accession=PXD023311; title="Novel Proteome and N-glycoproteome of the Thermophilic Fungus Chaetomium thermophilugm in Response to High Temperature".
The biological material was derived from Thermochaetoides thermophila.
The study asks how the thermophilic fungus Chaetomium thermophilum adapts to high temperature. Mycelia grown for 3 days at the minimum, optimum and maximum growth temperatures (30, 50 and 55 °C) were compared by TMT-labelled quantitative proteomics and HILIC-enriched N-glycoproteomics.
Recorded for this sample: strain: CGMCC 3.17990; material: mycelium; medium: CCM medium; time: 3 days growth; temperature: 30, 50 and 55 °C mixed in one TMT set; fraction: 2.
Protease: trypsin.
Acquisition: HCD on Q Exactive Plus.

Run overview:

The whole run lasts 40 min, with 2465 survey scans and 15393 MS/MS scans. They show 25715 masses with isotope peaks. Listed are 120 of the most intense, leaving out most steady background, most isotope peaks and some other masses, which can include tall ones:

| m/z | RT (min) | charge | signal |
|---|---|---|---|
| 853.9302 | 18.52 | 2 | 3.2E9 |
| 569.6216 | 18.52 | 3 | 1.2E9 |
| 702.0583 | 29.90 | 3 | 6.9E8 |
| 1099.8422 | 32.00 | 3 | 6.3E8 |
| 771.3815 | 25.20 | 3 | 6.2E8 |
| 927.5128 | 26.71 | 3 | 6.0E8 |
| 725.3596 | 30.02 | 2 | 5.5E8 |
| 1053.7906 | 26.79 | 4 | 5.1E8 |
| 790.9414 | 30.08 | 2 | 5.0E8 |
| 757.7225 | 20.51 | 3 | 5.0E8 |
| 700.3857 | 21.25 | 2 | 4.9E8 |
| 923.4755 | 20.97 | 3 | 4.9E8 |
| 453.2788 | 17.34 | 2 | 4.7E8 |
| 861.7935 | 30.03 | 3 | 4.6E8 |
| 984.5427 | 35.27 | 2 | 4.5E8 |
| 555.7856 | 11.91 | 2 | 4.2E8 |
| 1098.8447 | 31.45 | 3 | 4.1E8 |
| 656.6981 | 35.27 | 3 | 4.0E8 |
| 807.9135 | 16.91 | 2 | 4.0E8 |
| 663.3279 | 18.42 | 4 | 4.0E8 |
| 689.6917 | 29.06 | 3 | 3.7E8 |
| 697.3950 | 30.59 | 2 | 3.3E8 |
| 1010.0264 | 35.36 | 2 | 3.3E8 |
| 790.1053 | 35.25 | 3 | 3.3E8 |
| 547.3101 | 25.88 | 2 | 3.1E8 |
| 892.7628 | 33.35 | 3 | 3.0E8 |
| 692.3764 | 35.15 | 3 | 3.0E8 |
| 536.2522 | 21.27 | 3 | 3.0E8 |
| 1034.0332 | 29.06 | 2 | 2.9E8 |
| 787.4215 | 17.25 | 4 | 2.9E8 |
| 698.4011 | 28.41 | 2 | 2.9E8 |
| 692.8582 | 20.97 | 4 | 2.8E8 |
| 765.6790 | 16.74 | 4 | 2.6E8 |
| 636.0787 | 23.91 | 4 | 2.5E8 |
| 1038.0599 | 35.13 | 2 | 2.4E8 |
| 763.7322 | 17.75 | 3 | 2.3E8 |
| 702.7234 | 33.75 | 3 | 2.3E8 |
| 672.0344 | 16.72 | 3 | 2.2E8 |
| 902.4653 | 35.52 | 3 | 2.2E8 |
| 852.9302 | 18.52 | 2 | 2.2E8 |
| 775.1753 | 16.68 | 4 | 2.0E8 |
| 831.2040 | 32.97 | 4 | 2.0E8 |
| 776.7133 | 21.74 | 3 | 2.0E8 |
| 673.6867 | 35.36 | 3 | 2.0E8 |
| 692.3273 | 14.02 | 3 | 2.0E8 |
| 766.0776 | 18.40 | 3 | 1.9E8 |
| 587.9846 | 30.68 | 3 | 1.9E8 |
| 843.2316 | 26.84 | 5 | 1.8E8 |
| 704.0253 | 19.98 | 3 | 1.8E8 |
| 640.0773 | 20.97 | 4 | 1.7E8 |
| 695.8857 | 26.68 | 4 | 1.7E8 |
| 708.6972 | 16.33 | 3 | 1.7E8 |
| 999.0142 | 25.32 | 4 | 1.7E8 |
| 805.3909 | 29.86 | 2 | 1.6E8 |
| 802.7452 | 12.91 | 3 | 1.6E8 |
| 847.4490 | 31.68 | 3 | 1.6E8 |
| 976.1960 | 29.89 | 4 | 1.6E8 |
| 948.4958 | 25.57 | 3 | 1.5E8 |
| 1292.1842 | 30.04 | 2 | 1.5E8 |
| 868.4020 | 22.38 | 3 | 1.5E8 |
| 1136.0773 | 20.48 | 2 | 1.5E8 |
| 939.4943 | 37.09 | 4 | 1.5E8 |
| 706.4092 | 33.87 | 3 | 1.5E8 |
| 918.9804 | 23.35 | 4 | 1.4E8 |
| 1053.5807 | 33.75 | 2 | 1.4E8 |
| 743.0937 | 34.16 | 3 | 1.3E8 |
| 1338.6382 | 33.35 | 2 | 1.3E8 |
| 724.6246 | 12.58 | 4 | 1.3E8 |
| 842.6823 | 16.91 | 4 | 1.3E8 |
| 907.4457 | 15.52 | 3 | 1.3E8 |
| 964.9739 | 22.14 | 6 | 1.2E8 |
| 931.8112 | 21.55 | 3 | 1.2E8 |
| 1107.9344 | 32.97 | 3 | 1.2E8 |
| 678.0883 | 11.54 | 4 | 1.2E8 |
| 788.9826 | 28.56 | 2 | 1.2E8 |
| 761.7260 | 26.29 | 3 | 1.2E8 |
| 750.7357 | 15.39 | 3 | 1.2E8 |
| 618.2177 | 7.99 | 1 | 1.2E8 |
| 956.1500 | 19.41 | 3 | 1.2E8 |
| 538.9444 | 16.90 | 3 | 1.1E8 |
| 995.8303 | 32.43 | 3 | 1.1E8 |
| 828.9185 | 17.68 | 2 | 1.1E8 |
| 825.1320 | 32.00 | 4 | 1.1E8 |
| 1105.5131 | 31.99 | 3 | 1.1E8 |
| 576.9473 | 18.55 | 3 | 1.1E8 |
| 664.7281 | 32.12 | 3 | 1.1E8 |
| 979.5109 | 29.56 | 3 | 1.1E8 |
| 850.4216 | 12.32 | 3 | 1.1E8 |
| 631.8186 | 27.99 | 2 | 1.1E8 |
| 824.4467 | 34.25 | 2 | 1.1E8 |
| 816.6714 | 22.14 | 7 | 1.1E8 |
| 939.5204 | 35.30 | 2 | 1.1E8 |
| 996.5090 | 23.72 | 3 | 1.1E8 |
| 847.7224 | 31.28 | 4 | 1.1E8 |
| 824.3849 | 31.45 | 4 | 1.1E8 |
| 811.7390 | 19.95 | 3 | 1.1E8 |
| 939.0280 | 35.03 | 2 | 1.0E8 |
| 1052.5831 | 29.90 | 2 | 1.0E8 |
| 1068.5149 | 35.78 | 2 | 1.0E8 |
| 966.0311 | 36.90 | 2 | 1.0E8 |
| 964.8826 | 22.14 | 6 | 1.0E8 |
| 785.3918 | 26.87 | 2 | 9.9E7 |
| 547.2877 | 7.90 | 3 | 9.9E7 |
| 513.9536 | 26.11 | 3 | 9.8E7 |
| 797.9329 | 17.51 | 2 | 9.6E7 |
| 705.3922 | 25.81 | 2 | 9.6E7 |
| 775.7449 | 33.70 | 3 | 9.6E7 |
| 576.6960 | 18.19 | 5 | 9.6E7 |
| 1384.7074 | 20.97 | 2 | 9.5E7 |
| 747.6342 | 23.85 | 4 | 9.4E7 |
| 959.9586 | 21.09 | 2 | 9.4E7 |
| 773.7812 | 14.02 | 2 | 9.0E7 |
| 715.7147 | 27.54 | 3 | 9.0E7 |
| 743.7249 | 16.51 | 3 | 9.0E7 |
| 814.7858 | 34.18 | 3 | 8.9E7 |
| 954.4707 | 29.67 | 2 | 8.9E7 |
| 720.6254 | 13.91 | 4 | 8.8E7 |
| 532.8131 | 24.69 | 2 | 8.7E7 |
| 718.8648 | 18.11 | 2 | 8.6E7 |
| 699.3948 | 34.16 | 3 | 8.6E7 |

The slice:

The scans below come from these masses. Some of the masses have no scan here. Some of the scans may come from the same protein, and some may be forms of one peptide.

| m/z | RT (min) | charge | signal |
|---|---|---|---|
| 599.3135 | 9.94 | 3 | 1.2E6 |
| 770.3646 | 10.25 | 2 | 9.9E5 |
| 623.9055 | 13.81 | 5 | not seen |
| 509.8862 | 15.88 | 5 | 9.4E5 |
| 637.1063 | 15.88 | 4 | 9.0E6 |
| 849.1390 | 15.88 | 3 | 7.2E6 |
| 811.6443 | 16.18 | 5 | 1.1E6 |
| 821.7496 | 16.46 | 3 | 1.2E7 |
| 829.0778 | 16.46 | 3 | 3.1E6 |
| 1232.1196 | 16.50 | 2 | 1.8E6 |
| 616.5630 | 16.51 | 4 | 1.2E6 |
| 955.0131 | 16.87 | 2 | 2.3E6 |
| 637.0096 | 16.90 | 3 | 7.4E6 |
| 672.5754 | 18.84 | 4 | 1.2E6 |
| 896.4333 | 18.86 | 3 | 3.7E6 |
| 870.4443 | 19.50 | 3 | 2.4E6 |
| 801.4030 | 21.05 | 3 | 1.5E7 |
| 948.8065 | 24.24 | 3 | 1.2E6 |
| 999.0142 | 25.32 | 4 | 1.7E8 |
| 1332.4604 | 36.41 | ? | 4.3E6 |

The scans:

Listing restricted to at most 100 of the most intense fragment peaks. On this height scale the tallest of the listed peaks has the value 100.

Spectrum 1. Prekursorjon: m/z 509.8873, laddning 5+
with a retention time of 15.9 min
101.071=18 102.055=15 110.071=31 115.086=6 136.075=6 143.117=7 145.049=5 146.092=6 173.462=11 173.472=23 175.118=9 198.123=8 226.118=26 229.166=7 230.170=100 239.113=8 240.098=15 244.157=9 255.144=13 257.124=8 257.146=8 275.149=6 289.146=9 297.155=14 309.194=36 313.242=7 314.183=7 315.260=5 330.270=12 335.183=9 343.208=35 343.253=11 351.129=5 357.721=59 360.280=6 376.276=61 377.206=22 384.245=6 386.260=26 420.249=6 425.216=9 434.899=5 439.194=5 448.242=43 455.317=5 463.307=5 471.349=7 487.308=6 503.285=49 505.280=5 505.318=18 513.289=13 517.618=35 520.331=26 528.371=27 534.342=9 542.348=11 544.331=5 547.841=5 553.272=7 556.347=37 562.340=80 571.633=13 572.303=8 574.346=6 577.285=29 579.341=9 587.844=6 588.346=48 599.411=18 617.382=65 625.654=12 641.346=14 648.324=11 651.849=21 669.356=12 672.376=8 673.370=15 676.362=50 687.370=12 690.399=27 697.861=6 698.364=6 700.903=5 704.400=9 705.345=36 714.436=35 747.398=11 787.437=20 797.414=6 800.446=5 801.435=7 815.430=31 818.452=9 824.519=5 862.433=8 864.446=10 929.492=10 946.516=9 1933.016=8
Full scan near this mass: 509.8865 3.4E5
Best candidate: (tmt)-M(ox)AEAGIK(tmt)PQAQQQQGEK(tmt) [99%]
Protein: Zinc finger domain-containing protein (CTHT_0018200, G0S2R6, Chaetomium thermophilum)
Explained peaks:
230.170: intact tag
562.340: y3
376.276: y1
588.346: b7^2
448.242: b2
705.345: b5
577.285: b3
528.371: internal GIK(tmt)
690.399: y4
377.206: b1
505.318: y2
599.411: internal AGIK(tmt)
101.071: imm. Q
102.055: imm. E
673.370: y4-17
641.346: b5-64
297.155: internal PQA
513.289: b3-64
648.324: b4
929.492: y6-17
946.516: y6
425.216: internal PQAQ
818.452: y5
244.157: y2-18^2
579.341: b7-18^2
801.435: y5-17
553.272: internal PQAQQ
420.249: a2
487.308: y2-18
384.245: b2-64
800.446: b11^2
544.331: y3-18
700.903: b9^2

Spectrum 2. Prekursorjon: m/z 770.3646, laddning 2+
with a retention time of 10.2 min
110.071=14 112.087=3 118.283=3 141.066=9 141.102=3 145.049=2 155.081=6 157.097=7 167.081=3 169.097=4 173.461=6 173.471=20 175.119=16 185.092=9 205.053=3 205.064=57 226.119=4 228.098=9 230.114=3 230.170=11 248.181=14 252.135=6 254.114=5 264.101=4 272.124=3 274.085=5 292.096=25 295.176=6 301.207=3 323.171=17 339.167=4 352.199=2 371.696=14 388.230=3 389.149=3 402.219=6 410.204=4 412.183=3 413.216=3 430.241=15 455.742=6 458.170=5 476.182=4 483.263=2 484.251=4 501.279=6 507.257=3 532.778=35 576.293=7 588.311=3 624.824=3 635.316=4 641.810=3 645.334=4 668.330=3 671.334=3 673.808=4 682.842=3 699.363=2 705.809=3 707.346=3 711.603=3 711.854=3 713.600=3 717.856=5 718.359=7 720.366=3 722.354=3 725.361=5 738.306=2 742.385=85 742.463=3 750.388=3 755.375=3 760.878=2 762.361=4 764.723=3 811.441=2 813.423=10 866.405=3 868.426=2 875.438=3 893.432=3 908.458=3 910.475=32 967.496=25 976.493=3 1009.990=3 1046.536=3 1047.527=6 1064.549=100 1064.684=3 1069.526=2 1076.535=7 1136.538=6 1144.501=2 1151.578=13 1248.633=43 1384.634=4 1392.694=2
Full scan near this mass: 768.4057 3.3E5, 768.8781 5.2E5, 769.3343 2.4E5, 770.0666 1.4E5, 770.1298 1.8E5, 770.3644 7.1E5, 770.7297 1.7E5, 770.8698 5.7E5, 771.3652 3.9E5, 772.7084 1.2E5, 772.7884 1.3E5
Best candidate: M(ox)GSPSPGPAPGSAPASR [99%]
Protein: AMP deaminase (CTHT_0003200, G0RZJ7, Chaetomium thermophilum)
Explained peaks:
1064.549: y12
742.385: y8
205.064: b2
1248.633: y14
532.778: y12^2
910.475: y10
292.096: b3
967.496: y11
323.171: internal PGPA
175.119: y1
430.241: y4
371.696: y8^2
1151.578: y13
813.423: y9
141.066: b2-64
228.098: b3-64
185.092: internal SP
157.097: internal SP-28
576.293: y13^2
155.081: internal PG
455.742: y10^2
252.135: internal PGP
501.279: y5
1047.527: y12-17
458.170: b5-18
254.114: internal SPS-18
725.361: y8-17
274.085: b3-18
645.334: y7
476.182: b5
226.119: internal GPA
264.101: a3
339.167: internal PSPG
169.097: internal PA
484.251: y11^2
410.204: internal PAPGS
588.311: y6
624.824: y14^2
141.102: internal PA-28
413.216: y4-17
1046.536: y12-18
668.330: y15^2
507.257: internal PSPGPA
412.183: b5-64
389.149: b4
272.124: internal SPS
167.081: internal SP-18
112.087: imm. R-17
1392.694: y16
483.263: y5-18

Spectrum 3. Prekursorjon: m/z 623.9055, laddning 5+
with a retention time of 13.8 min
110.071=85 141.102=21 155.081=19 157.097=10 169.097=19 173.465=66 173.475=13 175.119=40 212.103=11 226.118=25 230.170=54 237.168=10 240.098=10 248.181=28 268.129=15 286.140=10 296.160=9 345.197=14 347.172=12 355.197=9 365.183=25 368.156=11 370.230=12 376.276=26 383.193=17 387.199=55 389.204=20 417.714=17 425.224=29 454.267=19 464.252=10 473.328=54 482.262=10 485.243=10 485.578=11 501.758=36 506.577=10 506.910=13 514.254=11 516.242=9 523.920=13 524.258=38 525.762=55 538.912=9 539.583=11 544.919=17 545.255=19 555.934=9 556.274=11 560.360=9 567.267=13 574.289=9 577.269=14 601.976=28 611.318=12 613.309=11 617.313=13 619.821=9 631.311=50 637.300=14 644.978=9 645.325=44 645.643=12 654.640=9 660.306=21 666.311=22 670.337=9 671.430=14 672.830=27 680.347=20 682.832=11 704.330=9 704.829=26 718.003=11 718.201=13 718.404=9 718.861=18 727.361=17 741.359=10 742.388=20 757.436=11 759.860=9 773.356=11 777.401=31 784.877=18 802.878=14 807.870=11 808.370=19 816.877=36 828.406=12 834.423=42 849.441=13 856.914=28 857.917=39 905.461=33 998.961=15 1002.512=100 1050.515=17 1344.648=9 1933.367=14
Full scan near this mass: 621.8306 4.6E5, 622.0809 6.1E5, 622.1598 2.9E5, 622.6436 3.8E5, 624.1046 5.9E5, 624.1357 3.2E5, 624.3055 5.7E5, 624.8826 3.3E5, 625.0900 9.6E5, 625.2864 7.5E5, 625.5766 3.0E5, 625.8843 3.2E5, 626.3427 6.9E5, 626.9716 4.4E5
Best candidate: (tmt)-RGQYDSNPNM(ox)HSPPTSVPAGPGVHPDR [99%]
Protein: THO complex subunit 2 (CTHT_0037990, G0S891, Chaetomium thermophilum)
Explained peaks:
1002.512: y10
110.071: imm. H
387.199: y3
525.762: b7^2
230.170: intact tag
631.311: b9^2
834.423: y8
175.119: y1
524.258: y4
816.877: b12^2
501.758: y10^2
905.461: y9
777.401: y7
425.224: b5^2
704.829: b10^2
226.118: internal PAG
141.102: internal PA-28
680.347: y6
389.204: y7^2
742.388: y15^2
155.081: internal GP
169.097: internal PA
808.370: b12-18^2 iso1
545.255: b12^3 iso1
417.714: y8^2
544.919: b12^3
1050.515: b7
383.193: internal SPPT
998.961: b16-18^2
268.129: internal PTS-18
577.269: b13^3
849.441: b5
212.103: internal NP
773.356: b11^2
807.870: b12-18^2
482.262: internal PPTSV
286.140: internal PTS
157.097: internal GV
296.160: internal PPT
355.197: internal SVPA
574.289: b8^2
1344.648: b10-64

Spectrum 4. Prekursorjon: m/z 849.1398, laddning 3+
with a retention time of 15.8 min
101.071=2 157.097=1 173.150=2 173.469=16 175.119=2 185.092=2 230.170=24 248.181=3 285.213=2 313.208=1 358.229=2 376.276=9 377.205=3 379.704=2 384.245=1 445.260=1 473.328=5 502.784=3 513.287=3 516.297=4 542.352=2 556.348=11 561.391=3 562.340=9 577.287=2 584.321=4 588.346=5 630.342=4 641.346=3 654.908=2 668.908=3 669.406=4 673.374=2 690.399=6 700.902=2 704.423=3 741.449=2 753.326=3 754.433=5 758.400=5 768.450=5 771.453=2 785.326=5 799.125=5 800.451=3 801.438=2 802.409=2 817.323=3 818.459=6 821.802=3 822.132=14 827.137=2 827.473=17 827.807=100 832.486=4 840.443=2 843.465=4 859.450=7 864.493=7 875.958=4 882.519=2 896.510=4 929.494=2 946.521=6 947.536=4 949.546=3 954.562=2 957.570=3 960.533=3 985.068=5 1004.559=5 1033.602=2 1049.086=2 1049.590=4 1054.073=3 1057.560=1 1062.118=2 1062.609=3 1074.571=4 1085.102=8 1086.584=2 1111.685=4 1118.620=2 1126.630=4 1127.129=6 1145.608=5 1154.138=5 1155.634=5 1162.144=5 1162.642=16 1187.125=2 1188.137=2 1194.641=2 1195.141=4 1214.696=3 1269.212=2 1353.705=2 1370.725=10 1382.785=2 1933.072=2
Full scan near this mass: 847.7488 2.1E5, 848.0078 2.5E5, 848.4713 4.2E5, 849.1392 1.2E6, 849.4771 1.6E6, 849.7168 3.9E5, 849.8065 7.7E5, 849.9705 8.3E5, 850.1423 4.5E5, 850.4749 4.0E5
Same neutral mass as scan 1, at another charge and at about the same time. Shared peaks include scan 1's b7^2, b9^2, b11^2, y1, y3, y4, y5 and y6.
Best candidate: (tmt)-M(ox)AEAGIK(tmt)PQAQQQQGEK(tmt) [99%]
Protein: Zinc finger domain-containing protein (CTHT_0018200, G0S2R6, Chaetomium thermophilum)
Explained peaks:
827.807: prec-64^3
230.170: intact tag
1370.725: y10
376.276: y1
562.340: y3
1085.102: y16^2
818.459: y5
946.521: y6
690.399: y4
588.346: b7^2
1145.608: y8
985.068: y14^2
754.433: b6-64
584.321: b4-64
1111.685: b7-64
1074.571: y7
1049.590: y15^2
843.465: prec-17^3
800.451: b11^2
513.287: b3-64
377.205: b1
641.346: b5-64
949.546: y13^2
1382.785: b9-18
577.287: b3
801.438: y5-17
101.071: imm. Q
673.374: y4-17
1353.705: y10-17
700.902: b9^2
929.494: y6-17
384.245: b2-64
1057.560: y7-17

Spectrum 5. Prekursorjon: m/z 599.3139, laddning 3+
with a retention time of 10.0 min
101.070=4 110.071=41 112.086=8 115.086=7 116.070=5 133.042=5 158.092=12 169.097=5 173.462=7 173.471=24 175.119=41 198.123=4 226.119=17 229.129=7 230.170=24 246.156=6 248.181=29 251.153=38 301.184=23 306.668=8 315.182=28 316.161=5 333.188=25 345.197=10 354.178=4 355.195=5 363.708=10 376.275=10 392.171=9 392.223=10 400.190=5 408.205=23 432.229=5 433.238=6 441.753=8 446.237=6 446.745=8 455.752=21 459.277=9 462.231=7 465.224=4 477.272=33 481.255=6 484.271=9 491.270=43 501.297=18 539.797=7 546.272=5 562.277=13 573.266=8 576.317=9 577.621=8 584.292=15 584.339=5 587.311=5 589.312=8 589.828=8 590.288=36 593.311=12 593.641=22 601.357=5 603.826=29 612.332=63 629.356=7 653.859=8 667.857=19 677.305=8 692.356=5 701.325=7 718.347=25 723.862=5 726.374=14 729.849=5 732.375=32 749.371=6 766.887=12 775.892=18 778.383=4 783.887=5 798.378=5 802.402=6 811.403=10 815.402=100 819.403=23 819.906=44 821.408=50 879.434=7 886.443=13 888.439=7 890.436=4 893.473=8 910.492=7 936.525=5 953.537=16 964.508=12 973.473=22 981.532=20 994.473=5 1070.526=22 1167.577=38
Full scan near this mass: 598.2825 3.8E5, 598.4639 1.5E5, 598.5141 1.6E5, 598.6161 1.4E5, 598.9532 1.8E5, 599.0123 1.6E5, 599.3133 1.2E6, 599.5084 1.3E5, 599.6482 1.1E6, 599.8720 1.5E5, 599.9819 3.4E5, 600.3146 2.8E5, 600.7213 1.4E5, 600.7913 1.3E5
Best candidate: (tmt)-DRQPPSAPQQESAR [99%]
Protein: THO complex subunit 2 (CTHT_0037990, G0S891, Chaetomium thermophilum)
Explained peaks:
815.402: y7
612.332: b3-17
491.270: b7^2
175.119: y1
1167.577: y11
251.153: b2^2
590.288: y5
732.375: b11^2
603.826: b9^2
315.182: b3^2
333.188: y3
718.347: y6
230.170: intact tag
408.205: y7^2
973.473: y9
593.641: prec-17^3
1070.526: y10
455.752: b6^2
981.532: b7
667.857: b10^2
501.297: b2
775.892: b12^2
226.119: internal QP
953.537: a7
584.292: y11^2
726.374: y13^2
886.443: y8
766.887: b12-18^2
158.092: y1-17
964.508: b7-17
593.311: prec-18^3
363.708: b4^2
811.403: b13^2
345.197: b1
484.271: b2-17
893.473: b6-17
446.745: b6-18^2
112.086: imm. R-17
573.266: y5-17
306.668: b3-17^2
229.129: y2-17
701.325: y6-17
629.356: b3
539.797: b8^2
910.492: b6
462.231: y4
246.156: y2
802.402: b13-18^2
169.097: internal AP
316.161: y3-17
355.195: b4-17^2
723.862: b11-17^2
601.357: a3
798.378: y7-17
354.178: internal PQQ
101.070: imm. Q
198.123: internal QP-28

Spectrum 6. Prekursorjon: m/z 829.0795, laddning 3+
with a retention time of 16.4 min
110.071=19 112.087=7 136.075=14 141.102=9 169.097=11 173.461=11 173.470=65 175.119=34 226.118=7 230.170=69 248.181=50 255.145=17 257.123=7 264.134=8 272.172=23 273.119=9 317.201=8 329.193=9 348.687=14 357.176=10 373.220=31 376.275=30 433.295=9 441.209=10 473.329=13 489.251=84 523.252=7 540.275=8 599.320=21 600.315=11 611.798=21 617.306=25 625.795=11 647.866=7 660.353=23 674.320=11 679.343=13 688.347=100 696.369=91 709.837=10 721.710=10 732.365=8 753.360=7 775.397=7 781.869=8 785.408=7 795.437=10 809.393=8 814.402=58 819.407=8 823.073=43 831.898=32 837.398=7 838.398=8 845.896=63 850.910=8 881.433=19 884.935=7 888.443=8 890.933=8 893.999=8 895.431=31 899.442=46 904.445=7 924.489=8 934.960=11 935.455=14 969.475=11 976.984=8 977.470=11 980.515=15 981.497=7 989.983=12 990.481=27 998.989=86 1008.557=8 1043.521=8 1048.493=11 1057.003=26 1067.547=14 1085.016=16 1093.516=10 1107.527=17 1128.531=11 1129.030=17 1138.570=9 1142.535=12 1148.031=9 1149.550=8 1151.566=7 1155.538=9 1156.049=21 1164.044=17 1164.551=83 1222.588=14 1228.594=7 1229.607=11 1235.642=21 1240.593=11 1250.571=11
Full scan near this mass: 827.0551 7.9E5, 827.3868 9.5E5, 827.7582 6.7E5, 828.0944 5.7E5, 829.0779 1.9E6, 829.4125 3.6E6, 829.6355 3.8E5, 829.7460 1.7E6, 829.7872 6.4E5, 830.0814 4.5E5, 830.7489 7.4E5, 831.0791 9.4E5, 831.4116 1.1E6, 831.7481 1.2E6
Best candidate: not identified

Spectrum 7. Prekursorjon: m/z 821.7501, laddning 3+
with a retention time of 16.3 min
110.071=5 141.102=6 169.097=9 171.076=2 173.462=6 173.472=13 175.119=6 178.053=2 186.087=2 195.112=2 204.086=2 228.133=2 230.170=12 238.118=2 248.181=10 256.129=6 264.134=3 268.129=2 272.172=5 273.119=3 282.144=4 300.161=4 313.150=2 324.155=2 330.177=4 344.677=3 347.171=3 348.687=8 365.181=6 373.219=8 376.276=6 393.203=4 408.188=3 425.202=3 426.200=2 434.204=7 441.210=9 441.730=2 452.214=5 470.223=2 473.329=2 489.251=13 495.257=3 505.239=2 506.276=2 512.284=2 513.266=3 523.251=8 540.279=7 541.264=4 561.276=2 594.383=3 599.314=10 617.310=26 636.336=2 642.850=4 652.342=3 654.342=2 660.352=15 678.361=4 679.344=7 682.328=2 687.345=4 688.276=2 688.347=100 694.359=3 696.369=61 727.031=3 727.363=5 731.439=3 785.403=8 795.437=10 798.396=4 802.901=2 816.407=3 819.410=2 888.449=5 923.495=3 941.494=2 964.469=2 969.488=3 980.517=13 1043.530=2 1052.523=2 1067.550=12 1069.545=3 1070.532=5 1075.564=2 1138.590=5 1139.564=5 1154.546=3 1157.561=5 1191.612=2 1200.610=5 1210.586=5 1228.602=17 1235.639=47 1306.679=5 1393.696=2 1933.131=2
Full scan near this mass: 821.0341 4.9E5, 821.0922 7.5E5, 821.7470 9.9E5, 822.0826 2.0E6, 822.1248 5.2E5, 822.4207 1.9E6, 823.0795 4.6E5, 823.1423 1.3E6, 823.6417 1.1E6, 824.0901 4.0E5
Best candidate: (tmt)-SGDQAPPSTSAPASGQVPPETPR [99%]
Protein: AMP deaminase (CTHT_0003200, G0RZJ7, Chaetomium thermophilum)
Explained peaks:
688.347: b5
696.369: y6
1235.639: y12
617.310: b4
1228.602: b11
660.352: a5
489.251: b3
980.517: y9
1067.550: y10
230.170: intact tag
795.437: y7
599.314: y5
169.097: internal AP
441.210: internal PASGQ
348.687: y6^2
785.403: b6
373.219: y3
540.279: internal PASGQV
679.344: y6-17
256.129: internal SAP
141.102: internal AP-28
175.119: y1
1139.564: b10-18
1200.610: a11
1157.561: b10
1306.679: y13
1210.586: b11-18
272.172: y2
1138.590: y11
888.449: y18^2
1070.532: b9
678.361: y6-18
300.161: y5^2
541.264: internal PPSTSA
282.144: internal PPS
273.119: internal SGQ
969.488: b8
923.495: y8
425.202: internal PPET
264.134: internal PPS-18
195.112: internal PP
186.087: internal GQ
1052.523: b9-18
1393.696: y14
324.155: internal PPE
238.118: internal SAP-18
941.494: a8
313.150: internal PASG
228.133: internal QV
470.223: internal PPSTS

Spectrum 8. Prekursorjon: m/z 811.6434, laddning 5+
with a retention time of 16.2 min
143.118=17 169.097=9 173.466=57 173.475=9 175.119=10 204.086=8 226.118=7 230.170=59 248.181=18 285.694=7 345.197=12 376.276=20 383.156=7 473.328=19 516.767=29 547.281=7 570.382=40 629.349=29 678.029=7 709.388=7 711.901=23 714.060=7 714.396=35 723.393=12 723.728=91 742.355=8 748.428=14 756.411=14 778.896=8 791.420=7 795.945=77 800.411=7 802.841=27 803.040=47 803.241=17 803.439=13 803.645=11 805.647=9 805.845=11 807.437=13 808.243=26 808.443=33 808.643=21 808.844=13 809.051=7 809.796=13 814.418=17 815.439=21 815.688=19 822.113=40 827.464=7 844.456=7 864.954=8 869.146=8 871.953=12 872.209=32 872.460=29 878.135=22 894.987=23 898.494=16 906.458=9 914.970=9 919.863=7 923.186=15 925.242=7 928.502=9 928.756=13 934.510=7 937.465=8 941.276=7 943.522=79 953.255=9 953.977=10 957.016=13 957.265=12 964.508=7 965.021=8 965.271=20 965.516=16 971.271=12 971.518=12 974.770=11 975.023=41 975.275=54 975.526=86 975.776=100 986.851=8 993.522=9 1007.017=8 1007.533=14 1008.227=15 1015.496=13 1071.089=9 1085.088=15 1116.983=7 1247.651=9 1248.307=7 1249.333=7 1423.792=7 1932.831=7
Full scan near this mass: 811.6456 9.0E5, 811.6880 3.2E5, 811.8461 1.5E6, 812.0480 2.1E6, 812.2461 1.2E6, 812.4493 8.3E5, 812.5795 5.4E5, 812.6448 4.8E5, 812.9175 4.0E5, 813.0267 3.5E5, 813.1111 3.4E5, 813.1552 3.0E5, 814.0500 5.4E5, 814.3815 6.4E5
Best candidate: (tmt)-DAGTSSQRPGTPATAPSK(tmt)PPTPAPAASSGRPEPPK(tmt) [90%]
Protein: THO complex subunit 2 (CTHT_0037990, G0S891, Chaetomium thermophilum)
Explained peaks:
723.728: b18^3
943.522: y17^2
795.945: y14^2
230.170: intact tag
822.113: b21^3
570.382: y3
808.443: prec-17^5 iso1
629.349: y17^3
516.767: b8^2
808.243: prec-17^5
894.987: y16^2
711.901: y12^2
878.135: b23^3
808.643: prec-17^5 iso2
376.276: y1
473.328: y2
814.418: b15^2
1085.088: b18^2
923.186: y24^3
1008.227: y27^3
748.428: y18^3
1015.496: b8-17
809.796: y20^3
808.844: prec-17^5 iso3
345.197: b1
906.458: b17^2
986.851: b27^3
778.896: b14^2
934.510: y17-18^2
285.694: y3^2

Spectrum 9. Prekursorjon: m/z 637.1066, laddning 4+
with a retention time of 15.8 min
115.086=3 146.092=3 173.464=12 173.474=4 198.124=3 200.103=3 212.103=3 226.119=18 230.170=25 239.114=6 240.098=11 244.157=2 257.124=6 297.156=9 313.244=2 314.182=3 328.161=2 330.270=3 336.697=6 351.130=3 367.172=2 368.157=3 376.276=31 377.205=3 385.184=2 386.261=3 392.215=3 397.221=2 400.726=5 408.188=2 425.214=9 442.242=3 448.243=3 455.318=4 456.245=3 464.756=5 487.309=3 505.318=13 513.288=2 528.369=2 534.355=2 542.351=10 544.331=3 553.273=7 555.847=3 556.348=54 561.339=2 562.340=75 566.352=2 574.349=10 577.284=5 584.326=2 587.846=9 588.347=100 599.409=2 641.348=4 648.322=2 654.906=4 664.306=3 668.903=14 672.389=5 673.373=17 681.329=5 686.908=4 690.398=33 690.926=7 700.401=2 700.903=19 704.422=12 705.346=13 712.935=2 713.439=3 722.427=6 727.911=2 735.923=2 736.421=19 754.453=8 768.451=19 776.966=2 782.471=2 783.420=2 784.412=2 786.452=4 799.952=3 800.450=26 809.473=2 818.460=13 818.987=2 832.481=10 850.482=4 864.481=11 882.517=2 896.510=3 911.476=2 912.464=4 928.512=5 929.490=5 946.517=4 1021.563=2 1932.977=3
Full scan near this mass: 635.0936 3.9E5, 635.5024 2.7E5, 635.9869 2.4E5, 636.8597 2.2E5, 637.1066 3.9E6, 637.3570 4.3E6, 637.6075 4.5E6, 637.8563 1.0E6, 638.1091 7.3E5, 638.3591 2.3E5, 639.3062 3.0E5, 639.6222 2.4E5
The same neutral mass as scan 4, at another charge and at about the same time. Shared peaks include that scan's b7^2, b9^2, b11^2, y1, y3, y4, y5 and y6.
Best candidate: (tmt)-M(ox)AEAGIK(tmt)PQAQQQQGEK(tmt) [99%]
Protein: Zinc finger domain-containing protein (CTHT_0018200, G0S2R6, Chaetomium thermophilum)
Explained peaks:
588.347: b7^2
562.340: y3
690.398: y4
376.276: y1
800.450: b11^2
230.170: intact tag
736.421: b10^2
700.903: b9^2
226.119: internal PQ
673.373: y4-17
818.460: y5
705.346: b5
505.318: y2
864.481: b12^2
297.156: internal PQA
425.214: internal PQAQ
553.273: internal PQAQQ
257.124: internal QQ
336.697: y4-18^2
928.512: b13^2
577.284: b3
464.756: y6-18^2
929.490: y6-17
400.726: y5-18^2
672.389: y4-18
681.329: internal PQAQQQ
641.348: b5-64
946.517: y6
455.318: internal K(tmt)P
448.243: b2
544.331: y3-18
487.309: y2-18
200.103: internal QA
198.124: internal PQ-28
377.205: b1
599.409: internal AGIK(tmt)
513.288: b3-64
244.157: y2-18^2
727.911: b10-17^2
328.161: internal QAQ
385.184: internal QQQ
648.322: b4
528.369: internal GIK(tmt)
584.326: b4-64

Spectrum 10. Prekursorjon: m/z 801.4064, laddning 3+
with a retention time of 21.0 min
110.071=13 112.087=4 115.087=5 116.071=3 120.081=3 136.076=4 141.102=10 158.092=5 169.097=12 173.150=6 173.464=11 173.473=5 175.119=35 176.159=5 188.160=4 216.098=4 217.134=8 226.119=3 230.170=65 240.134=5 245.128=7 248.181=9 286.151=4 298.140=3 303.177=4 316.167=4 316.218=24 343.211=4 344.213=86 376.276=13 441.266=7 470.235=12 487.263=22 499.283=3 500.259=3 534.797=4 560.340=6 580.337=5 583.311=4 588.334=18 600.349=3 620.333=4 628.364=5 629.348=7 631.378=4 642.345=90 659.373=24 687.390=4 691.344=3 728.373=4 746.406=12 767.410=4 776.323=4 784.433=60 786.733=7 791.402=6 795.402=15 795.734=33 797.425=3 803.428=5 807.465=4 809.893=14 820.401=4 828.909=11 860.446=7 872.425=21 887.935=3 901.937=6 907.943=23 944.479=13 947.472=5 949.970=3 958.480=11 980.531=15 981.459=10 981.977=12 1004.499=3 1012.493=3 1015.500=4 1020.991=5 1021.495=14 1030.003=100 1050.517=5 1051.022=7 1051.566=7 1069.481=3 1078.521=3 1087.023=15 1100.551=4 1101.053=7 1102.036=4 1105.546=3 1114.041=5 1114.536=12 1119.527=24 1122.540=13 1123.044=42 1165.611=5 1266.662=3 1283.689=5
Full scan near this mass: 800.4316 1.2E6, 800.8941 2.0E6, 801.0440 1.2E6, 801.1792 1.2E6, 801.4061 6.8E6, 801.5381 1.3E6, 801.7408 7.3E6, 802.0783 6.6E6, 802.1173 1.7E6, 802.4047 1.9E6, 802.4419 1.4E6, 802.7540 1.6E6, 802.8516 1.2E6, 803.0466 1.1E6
Best candidate: (tmt)-NPFASGGSGDTNAGRPSLPSQR [99%]
Protein: Mso1 N-terminal domain-containing protein (CTHT_0061660, G0SFD5, Chaetomium thermophilum)
Explained peaks:
1030.003: y21^2
642.345: y12^2
344.213: b1
230.170: intact tag
784.433: y7
175.119: y1
795.734: prec-17^3
1119.527: b10
316.218: a1
659.373: b4
907.943: y19^2
487.263: y4
872.425: y18^2
588.334: b3
795.402: prec-18^3
980.531: y9-17
809.893: b15^2
1021.495: y21-17^2
470.235: y4-17
746.406: b5
1114.536: b21^2
828.909: y17^2
958.480: b18^2
217.134: internal PF-28
860.446: b7
245.128: internal PF
441.266: b2
1051.022: b20^2 iso1
1051.566: y10-17
560.340: a3
791.402: y16-18^2
901.937: b17^2
803.428: b6
1165.611: y11-17
158.092: y1-17
1020.991: y21-18^2
1283.689: y12
947.472: b8
1050.517: b20^2
112.087: imm. R-17
820.401: y17-17^2
631.378: a4
316.167: internal PFA
303.177: y2
767.410: y7-17
534.797: y10^2
216.098: internal TN
286.151: y2-17
728.373: y14^2
1004.499: b9
1266.662: y12-17
600.349: y5
1105.546: b21-18^2
499.283: y9^2
120.081: imm. F
691.344: y13-17^2
949.970: b18-17^2

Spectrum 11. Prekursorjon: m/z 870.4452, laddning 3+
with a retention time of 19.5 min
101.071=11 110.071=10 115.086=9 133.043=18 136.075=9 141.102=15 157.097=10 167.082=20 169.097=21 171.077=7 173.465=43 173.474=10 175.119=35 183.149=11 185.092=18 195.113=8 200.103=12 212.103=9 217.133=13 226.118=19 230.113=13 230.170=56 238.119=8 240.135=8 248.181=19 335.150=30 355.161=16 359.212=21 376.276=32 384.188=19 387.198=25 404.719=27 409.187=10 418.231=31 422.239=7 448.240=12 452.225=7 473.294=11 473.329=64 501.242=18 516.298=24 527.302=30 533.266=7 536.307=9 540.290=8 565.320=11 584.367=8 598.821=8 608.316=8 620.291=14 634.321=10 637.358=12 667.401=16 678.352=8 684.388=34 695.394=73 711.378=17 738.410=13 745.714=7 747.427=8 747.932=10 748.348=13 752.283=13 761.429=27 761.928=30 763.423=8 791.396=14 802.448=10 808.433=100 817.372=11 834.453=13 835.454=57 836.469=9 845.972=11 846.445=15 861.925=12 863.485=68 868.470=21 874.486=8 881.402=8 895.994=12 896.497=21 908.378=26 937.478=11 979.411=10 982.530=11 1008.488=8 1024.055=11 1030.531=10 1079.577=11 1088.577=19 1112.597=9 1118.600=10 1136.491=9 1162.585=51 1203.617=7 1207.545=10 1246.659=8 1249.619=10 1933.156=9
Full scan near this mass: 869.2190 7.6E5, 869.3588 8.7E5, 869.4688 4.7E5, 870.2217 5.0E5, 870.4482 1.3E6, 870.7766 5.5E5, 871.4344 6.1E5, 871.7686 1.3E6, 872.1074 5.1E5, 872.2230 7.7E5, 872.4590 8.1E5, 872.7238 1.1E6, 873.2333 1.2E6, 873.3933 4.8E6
Best candidate: (tmt)-EPAPAPAPSAQNSPQEPPINPDR [99%]
Protein: THO complex subunit 2 (CTHT_0037990, G0S891, Chaetomium thermophilum)
Explained peaks:
808.433: y7
695.394: b5
863.485: b7
230.170: intact tag
1162.585: y10
175.119: y1
527.302: b3
404.719: y7^2
387.198: y3
359.212: b1
384.188: internal PSAQ
501.242: y4
711.378: y6
355.161: internal PQE
667.401: a5
791.396: y7-17
937.478: y8
101.071: imm. Q
1249.619: y11
634.321: internal PPINPD
1118.600: b10
240.135: internal APA
1246.659: b11
422.239: internal PPIN
533.266: y9^2

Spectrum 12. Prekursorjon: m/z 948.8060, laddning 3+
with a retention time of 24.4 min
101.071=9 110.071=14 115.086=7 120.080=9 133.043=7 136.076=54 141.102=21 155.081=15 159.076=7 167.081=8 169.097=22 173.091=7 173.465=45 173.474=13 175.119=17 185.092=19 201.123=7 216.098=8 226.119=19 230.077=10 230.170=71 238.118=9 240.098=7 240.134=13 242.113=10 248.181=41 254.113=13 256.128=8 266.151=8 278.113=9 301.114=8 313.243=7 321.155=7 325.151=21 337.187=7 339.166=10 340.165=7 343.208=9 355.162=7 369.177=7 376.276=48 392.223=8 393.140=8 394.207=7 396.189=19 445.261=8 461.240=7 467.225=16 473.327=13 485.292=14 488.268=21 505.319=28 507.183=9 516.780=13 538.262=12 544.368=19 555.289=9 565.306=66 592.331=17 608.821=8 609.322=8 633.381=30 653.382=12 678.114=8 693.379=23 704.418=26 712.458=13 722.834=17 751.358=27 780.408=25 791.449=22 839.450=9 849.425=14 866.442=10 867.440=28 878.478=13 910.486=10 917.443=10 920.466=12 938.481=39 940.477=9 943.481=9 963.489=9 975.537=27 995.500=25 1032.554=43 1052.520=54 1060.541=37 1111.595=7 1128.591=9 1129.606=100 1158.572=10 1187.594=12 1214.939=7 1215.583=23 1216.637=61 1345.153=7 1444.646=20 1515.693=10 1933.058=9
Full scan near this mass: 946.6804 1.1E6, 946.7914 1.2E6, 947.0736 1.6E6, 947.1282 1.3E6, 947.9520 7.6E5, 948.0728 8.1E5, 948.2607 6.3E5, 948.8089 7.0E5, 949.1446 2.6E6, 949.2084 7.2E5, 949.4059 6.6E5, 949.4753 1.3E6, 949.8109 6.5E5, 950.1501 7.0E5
Best candidate: (tmt)-AGSFTSSAGGYNDAISPGPSSAQEK(tmt) [99%]
Protein: Mso1 N-terminal domain-containing protein (CTHT_0061660, G0SFD5, Chaetomium thermophilum)
Explained peaks:
1129.606: y9
230.170: intact tag
565.306: y9^2
1216.637: y10
136.076: imm. Y
1052.520: b10
376.276: y1
1032.554: y8
938.481: b8
633.381: y3
867.440: b7
505.319: y2
975.537: y7
704.418: y4
995.500: b9
780.408: b6
1215.583: b11
693.379: b5
791.449: y5
488.268: y7^2
1444.646: b13
185.092: internal SP
592.331: b4
155.081: internal PG
849.425: b7-18
878.478: y6
516.780: y8^2
1187.594: a11
920.466: b8-18
339.166: internal SPGP
230.077: internal ND
910.486: a8
242.113: internal SPG
1515.693: b14
278.113: internal YN
839.450: a7
120.080: imm. F
101.071: imm. Q
216.098: internal SAG
609.322: y10^2 iso1
301.114: internal NDA
167.081: internal SP-18
608.821: y10^2
393.140: internal YND
445.261: b3
201.123: internal IS
1111.595: y9-18
159.076: internal SA

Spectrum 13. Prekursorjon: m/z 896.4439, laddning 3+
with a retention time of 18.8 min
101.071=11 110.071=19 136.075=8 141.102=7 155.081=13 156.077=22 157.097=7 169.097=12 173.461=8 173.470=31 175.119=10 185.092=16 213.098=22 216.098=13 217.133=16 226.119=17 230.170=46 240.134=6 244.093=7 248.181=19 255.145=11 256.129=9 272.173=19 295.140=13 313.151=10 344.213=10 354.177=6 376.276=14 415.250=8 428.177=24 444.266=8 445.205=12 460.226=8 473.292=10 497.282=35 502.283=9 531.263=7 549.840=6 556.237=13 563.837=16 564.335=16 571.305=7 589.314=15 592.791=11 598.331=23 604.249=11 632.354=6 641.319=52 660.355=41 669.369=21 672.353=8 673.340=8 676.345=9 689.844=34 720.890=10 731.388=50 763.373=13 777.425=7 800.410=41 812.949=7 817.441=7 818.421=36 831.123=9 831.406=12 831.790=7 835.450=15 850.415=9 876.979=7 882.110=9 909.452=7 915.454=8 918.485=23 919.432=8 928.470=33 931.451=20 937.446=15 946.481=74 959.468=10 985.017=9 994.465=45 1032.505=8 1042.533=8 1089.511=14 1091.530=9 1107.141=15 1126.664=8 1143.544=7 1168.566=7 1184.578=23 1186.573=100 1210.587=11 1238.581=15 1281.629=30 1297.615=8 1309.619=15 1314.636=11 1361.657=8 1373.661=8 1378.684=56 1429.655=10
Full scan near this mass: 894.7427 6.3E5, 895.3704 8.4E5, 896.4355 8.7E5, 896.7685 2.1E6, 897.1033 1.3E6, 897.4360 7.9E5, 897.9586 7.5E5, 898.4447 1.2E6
Best candidate: (tmt)-SSGTGGSSSGPFAPPPQQSAAAAGGGNR [99%]
Protein: Mso1 N-terminal domain-containing protein (CTHT_0061660, G0SFD5, Chaetomium thermophilum)
Explained peaks:
1378.684: y15
641.319: y14^2
230.170: intact tag
994.465: b10
689.844: y15^2
1281.629: y14
1184.578: y13
937.446: b9
1238.581: b12
1309.619: b13
216.098: internal GTG
763.373: b7
831.406: y10
1210.587: a12
592.791: y13^2
101.071: imm. Q
175.119: y1
959.468: y11
676.345: b6
850.415: b8
673.340: y8
919.432: b9-18
1361.657: y15-17
460.226: y5
531.263: y6
909.452: a9
354.177: internal PQQ

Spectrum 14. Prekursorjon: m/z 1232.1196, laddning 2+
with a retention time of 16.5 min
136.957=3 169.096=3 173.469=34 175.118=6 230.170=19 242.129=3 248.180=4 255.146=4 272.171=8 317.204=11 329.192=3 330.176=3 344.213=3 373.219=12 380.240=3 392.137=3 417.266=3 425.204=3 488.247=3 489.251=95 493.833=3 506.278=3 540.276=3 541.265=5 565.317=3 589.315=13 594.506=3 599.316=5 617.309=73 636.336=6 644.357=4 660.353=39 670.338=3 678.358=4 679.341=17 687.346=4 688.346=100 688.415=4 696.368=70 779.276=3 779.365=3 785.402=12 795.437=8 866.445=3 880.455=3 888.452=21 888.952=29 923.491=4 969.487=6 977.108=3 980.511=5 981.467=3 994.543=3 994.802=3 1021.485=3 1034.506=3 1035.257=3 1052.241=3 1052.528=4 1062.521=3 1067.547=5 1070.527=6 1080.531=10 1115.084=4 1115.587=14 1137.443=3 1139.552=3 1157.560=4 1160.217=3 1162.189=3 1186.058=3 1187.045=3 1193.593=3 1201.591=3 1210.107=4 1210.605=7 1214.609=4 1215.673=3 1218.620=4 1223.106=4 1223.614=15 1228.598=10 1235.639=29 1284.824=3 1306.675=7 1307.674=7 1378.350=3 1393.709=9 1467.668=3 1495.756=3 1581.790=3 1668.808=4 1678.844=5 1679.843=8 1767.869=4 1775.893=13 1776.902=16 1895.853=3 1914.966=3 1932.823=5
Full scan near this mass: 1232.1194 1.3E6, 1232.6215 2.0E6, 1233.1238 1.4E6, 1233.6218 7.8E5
Same neutral mass as scan 7, at another charge and at about the same time. Recurring here: scan 7's y7, y8, y9, y10, y12, y13, y14 and y18^2.
Best candidate: (tmt)-SGDQAPPSTSAPASGQVPPETPR [99%]
Protein: AMP deaminase (CTHT_0003200, G0RZJ7, Chaetomium thermophilum)
Explained peaks:
688.346: b5
489.251: b3
617.309: b4
696.368: y6
660.353: a5
1235.639: y12
888.952: y18^2 iso1
888.452: y18^2
230.170: intact tag
679.341: y6-17
1776.902: y18 iso1
1223.614: prec-17^2
1775.893: y18
589.315: a4
373.219: y3
785.402: b6
317.204: b1
1228.598: b11
1393.709: y14
272.171: y2
1679.843: y17 iso1
795.437: y7
1210.605: b11-18
1307.674: y13 iso1
1306.675: y13
175.118: y1
1070.527: b9
969.487: b8
599.316: y5
1067.547: y10
980.511: y9
1678.844: y17
541.265: internal PPSTSA
1157.560: b10
1767.869: b17
1668.808: b16
1052.528: b9-18
678.358: y6-18
923.491: y8
1223.106: prec-18^2
1218.620: y12-17
255.146: y2-17
169.096: internal AP
425.204: internal PPET
670.338: b5-18
1139.552: b10-18
540.276: internal PASGQV
1581.790: y16

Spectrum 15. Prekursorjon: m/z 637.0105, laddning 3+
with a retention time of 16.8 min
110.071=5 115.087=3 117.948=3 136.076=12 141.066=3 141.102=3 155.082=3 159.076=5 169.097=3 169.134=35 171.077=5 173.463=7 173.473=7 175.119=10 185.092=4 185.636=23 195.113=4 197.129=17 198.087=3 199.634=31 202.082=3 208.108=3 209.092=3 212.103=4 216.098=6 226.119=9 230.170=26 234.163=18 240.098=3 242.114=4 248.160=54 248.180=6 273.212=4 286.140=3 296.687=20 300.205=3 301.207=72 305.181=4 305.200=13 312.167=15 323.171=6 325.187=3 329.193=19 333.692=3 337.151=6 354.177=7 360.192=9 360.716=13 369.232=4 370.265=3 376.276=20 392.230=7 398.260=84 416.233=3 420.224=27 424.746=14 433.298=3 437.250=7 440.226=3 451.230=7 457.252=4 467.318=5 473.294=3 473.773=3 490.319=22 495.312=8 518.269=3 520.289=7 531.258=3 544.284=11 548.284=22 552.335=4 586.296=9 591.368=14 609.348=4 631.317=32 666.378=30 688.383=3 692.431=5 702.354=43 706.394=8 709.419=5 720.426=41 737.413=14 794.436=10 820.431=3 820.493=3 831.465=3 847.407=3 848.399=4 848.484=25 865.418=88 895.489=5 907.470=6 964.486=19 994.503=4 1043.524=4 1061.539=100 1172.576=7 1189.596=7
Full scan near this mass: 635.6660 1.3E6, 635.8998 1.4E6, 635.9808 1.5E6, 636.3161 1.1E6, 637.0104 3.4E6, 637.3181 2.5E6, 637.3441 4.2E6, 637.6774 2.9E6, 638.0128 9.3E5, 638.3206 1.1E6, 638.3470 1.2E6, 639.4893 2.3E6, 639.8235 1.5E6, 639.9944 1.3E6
Best candidate: (tmt)-APPPQQPVYASSQPGR [99%]
Protein: Mso1 N-terminal domain-containing protein (CTHT_0061660, G0SFD5, Chaetomium thermophilum)
Explained peaks:
1061.539: y10
865.418: y8
398.260: b2
301.207: b1
702.354: y7
720.426: b5
169.134: internal PV-28
631.317: y6
420.224: internal PPPQ
230.170: intact tag
848.484: b6
548.284: internal PPPQQ
329.193: y3
964.486: y9
197.129: internal PV
312.167: y3-17
136.076: imm. Y
544.284: y5
175.119: y1
226.119: internal PQ
586.296: y11-18^2
360.192: internal PVY
495.312: b3
1189.596: y11
354.177: internal PQQ
451.230: internal PPQQ
1172.576: y11-17
216.098: internal SQ
323.171: internal PPQ
692.431: a5
467.318: a3
159.076: internal AS
273.212: a1
1043.524: y10-18
195.113: internal PP
457.252: y4
370.265: a2
141.066: internal AS-18
198.087: internal SQ-18
820.493: a6
325.187: internal QPV
847.407: y8-18
155.082: internal PG
440.226: y4-17

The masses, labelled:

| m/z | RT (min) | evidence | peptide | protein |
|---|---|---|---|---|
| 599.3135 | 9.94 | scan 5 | (tmt)-DRQPPSAPQQESAR | THO complex subunit 2 (G0S891) |
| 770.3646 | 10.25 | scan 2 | M(ox)GSPSPGPAPGSAPASR | AMP deaminase (G0RZJ7) |
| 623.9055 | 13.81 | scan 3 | (tmt)-RGQYDSNPNM(ox)HSPPTSVPAGPGVHPDR | THO complex subunit 2 (G0S891) |
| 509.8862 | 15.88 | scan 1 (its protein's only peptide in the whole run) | (tmt)-M(ox)AEAGIK(tmt)PQAQQQQGEK(tmt) | Zinc finger domain-containing protein (G0S2R6) (rests on one peptide) |
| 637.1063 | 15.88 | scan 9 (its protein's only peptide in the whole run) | (tmt)-M(ox)AEAGIK(tmt)PQAQQQQGEK(tmt) | Zinc finger domain-containing protein (G0S2R6) (rests on one peptide) |
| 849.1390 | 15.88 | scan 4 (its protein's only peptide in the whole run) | (tmt)-M(ox)AEAGIK(tmt)PQAQQQQGEK(tmt) | Zinc finger domain-containing protein (G0S2R6) (rests on one peptide) |
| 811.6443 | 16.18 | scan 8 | (tmt)-DAGTSSQRPGTPATAPSK(tmt)PPTPAPAASSGRPEPPK(tmt) | THO complex subunit 2 (G0S891) |
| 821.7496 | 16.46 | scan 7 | (tmt)-SGDQAPPSTSAPASGQVPPETPR | AMP deaminase (G0RZJ7) |
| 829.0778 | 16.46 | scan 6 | unknown | - |
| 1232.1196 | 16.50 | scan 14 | (tmt)-SGDQAPPSTSAPASGQVPPETPR | AMP deaminase (G0RZJ7) |
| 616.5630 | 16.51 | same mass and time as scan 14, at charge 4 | (tmt)-SGDQAPPSTSAPASGQVPPETPR | AMP deaminase (G0RZJ7) |
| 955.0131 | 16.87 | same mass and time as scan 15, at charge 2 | (tmt)-APPPQQPVYASSQPGR | Mso1 N-terminal domain-containing protein (G0SFD5) |
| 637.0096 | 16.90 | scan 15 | (tmt)-APPPQQPVYASSQPGR | Mso1 N-terminal domain-containing protein (G0SFD5) |
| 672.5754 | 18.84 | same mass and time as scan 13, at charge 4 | (tmt)-SSGTGGSSSGPFAPPPQQSAAAAGGGNR | Mso1 N-terminal domain-containing protein (G0SFD5) |
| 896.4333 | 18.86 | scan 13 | (tmt)-SSGTGGSSSGPFAPPPQQSAAAAGGGNR | Mso1 N-terminal domain-containing protein (G0SFD5) |
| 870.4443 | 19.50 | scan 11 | (tmt)-EPAPAPAPSAQNSPQEPPINPDR | THO complex subunit 2 (G0S891) |
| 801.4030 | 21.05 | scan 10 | (tmt)-NPFASGGSGDTNAGRPSLPSQR | Mso1 N-terminal domain-containing protein (G0SFD5) |
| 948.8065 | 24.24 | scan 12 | (tmt)-AGSFTSSAGGYNDAISPGPSSAQEK(tmt) | Mso1 N-terminal domain-containing protein (G0SFD5) |
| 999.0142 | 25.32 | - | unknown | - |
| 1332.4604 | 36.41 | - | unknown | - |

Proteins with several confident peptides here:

- Scans 2, 7 and 14: 2 peptides of AMP deaminase (CTHT_0003200, G0RZJ7, Chaetomium thermophilum). These scans cover residues 371-393 and 1015-1031 of its 1142 residues.
- Scans 3, 5, 8 and 11: 4 peptides of THO complex subunit 2 (CTHT_0037990, G0S891, Chaetomium thermophilum). These scans cover residues 1651-1685, 1842-1864, 1932-1945 and 2100-2126 of its 2651 residues.
- Scans 10, 12, 13 and 15: 4 peptides of Mso1 N-terminal domain-containing protein (CTHT_0061660, G0SFD5, Chaetomium thermophilum). These scans cover residues 55-70, 114-160 and 175-202 of its 259 residues.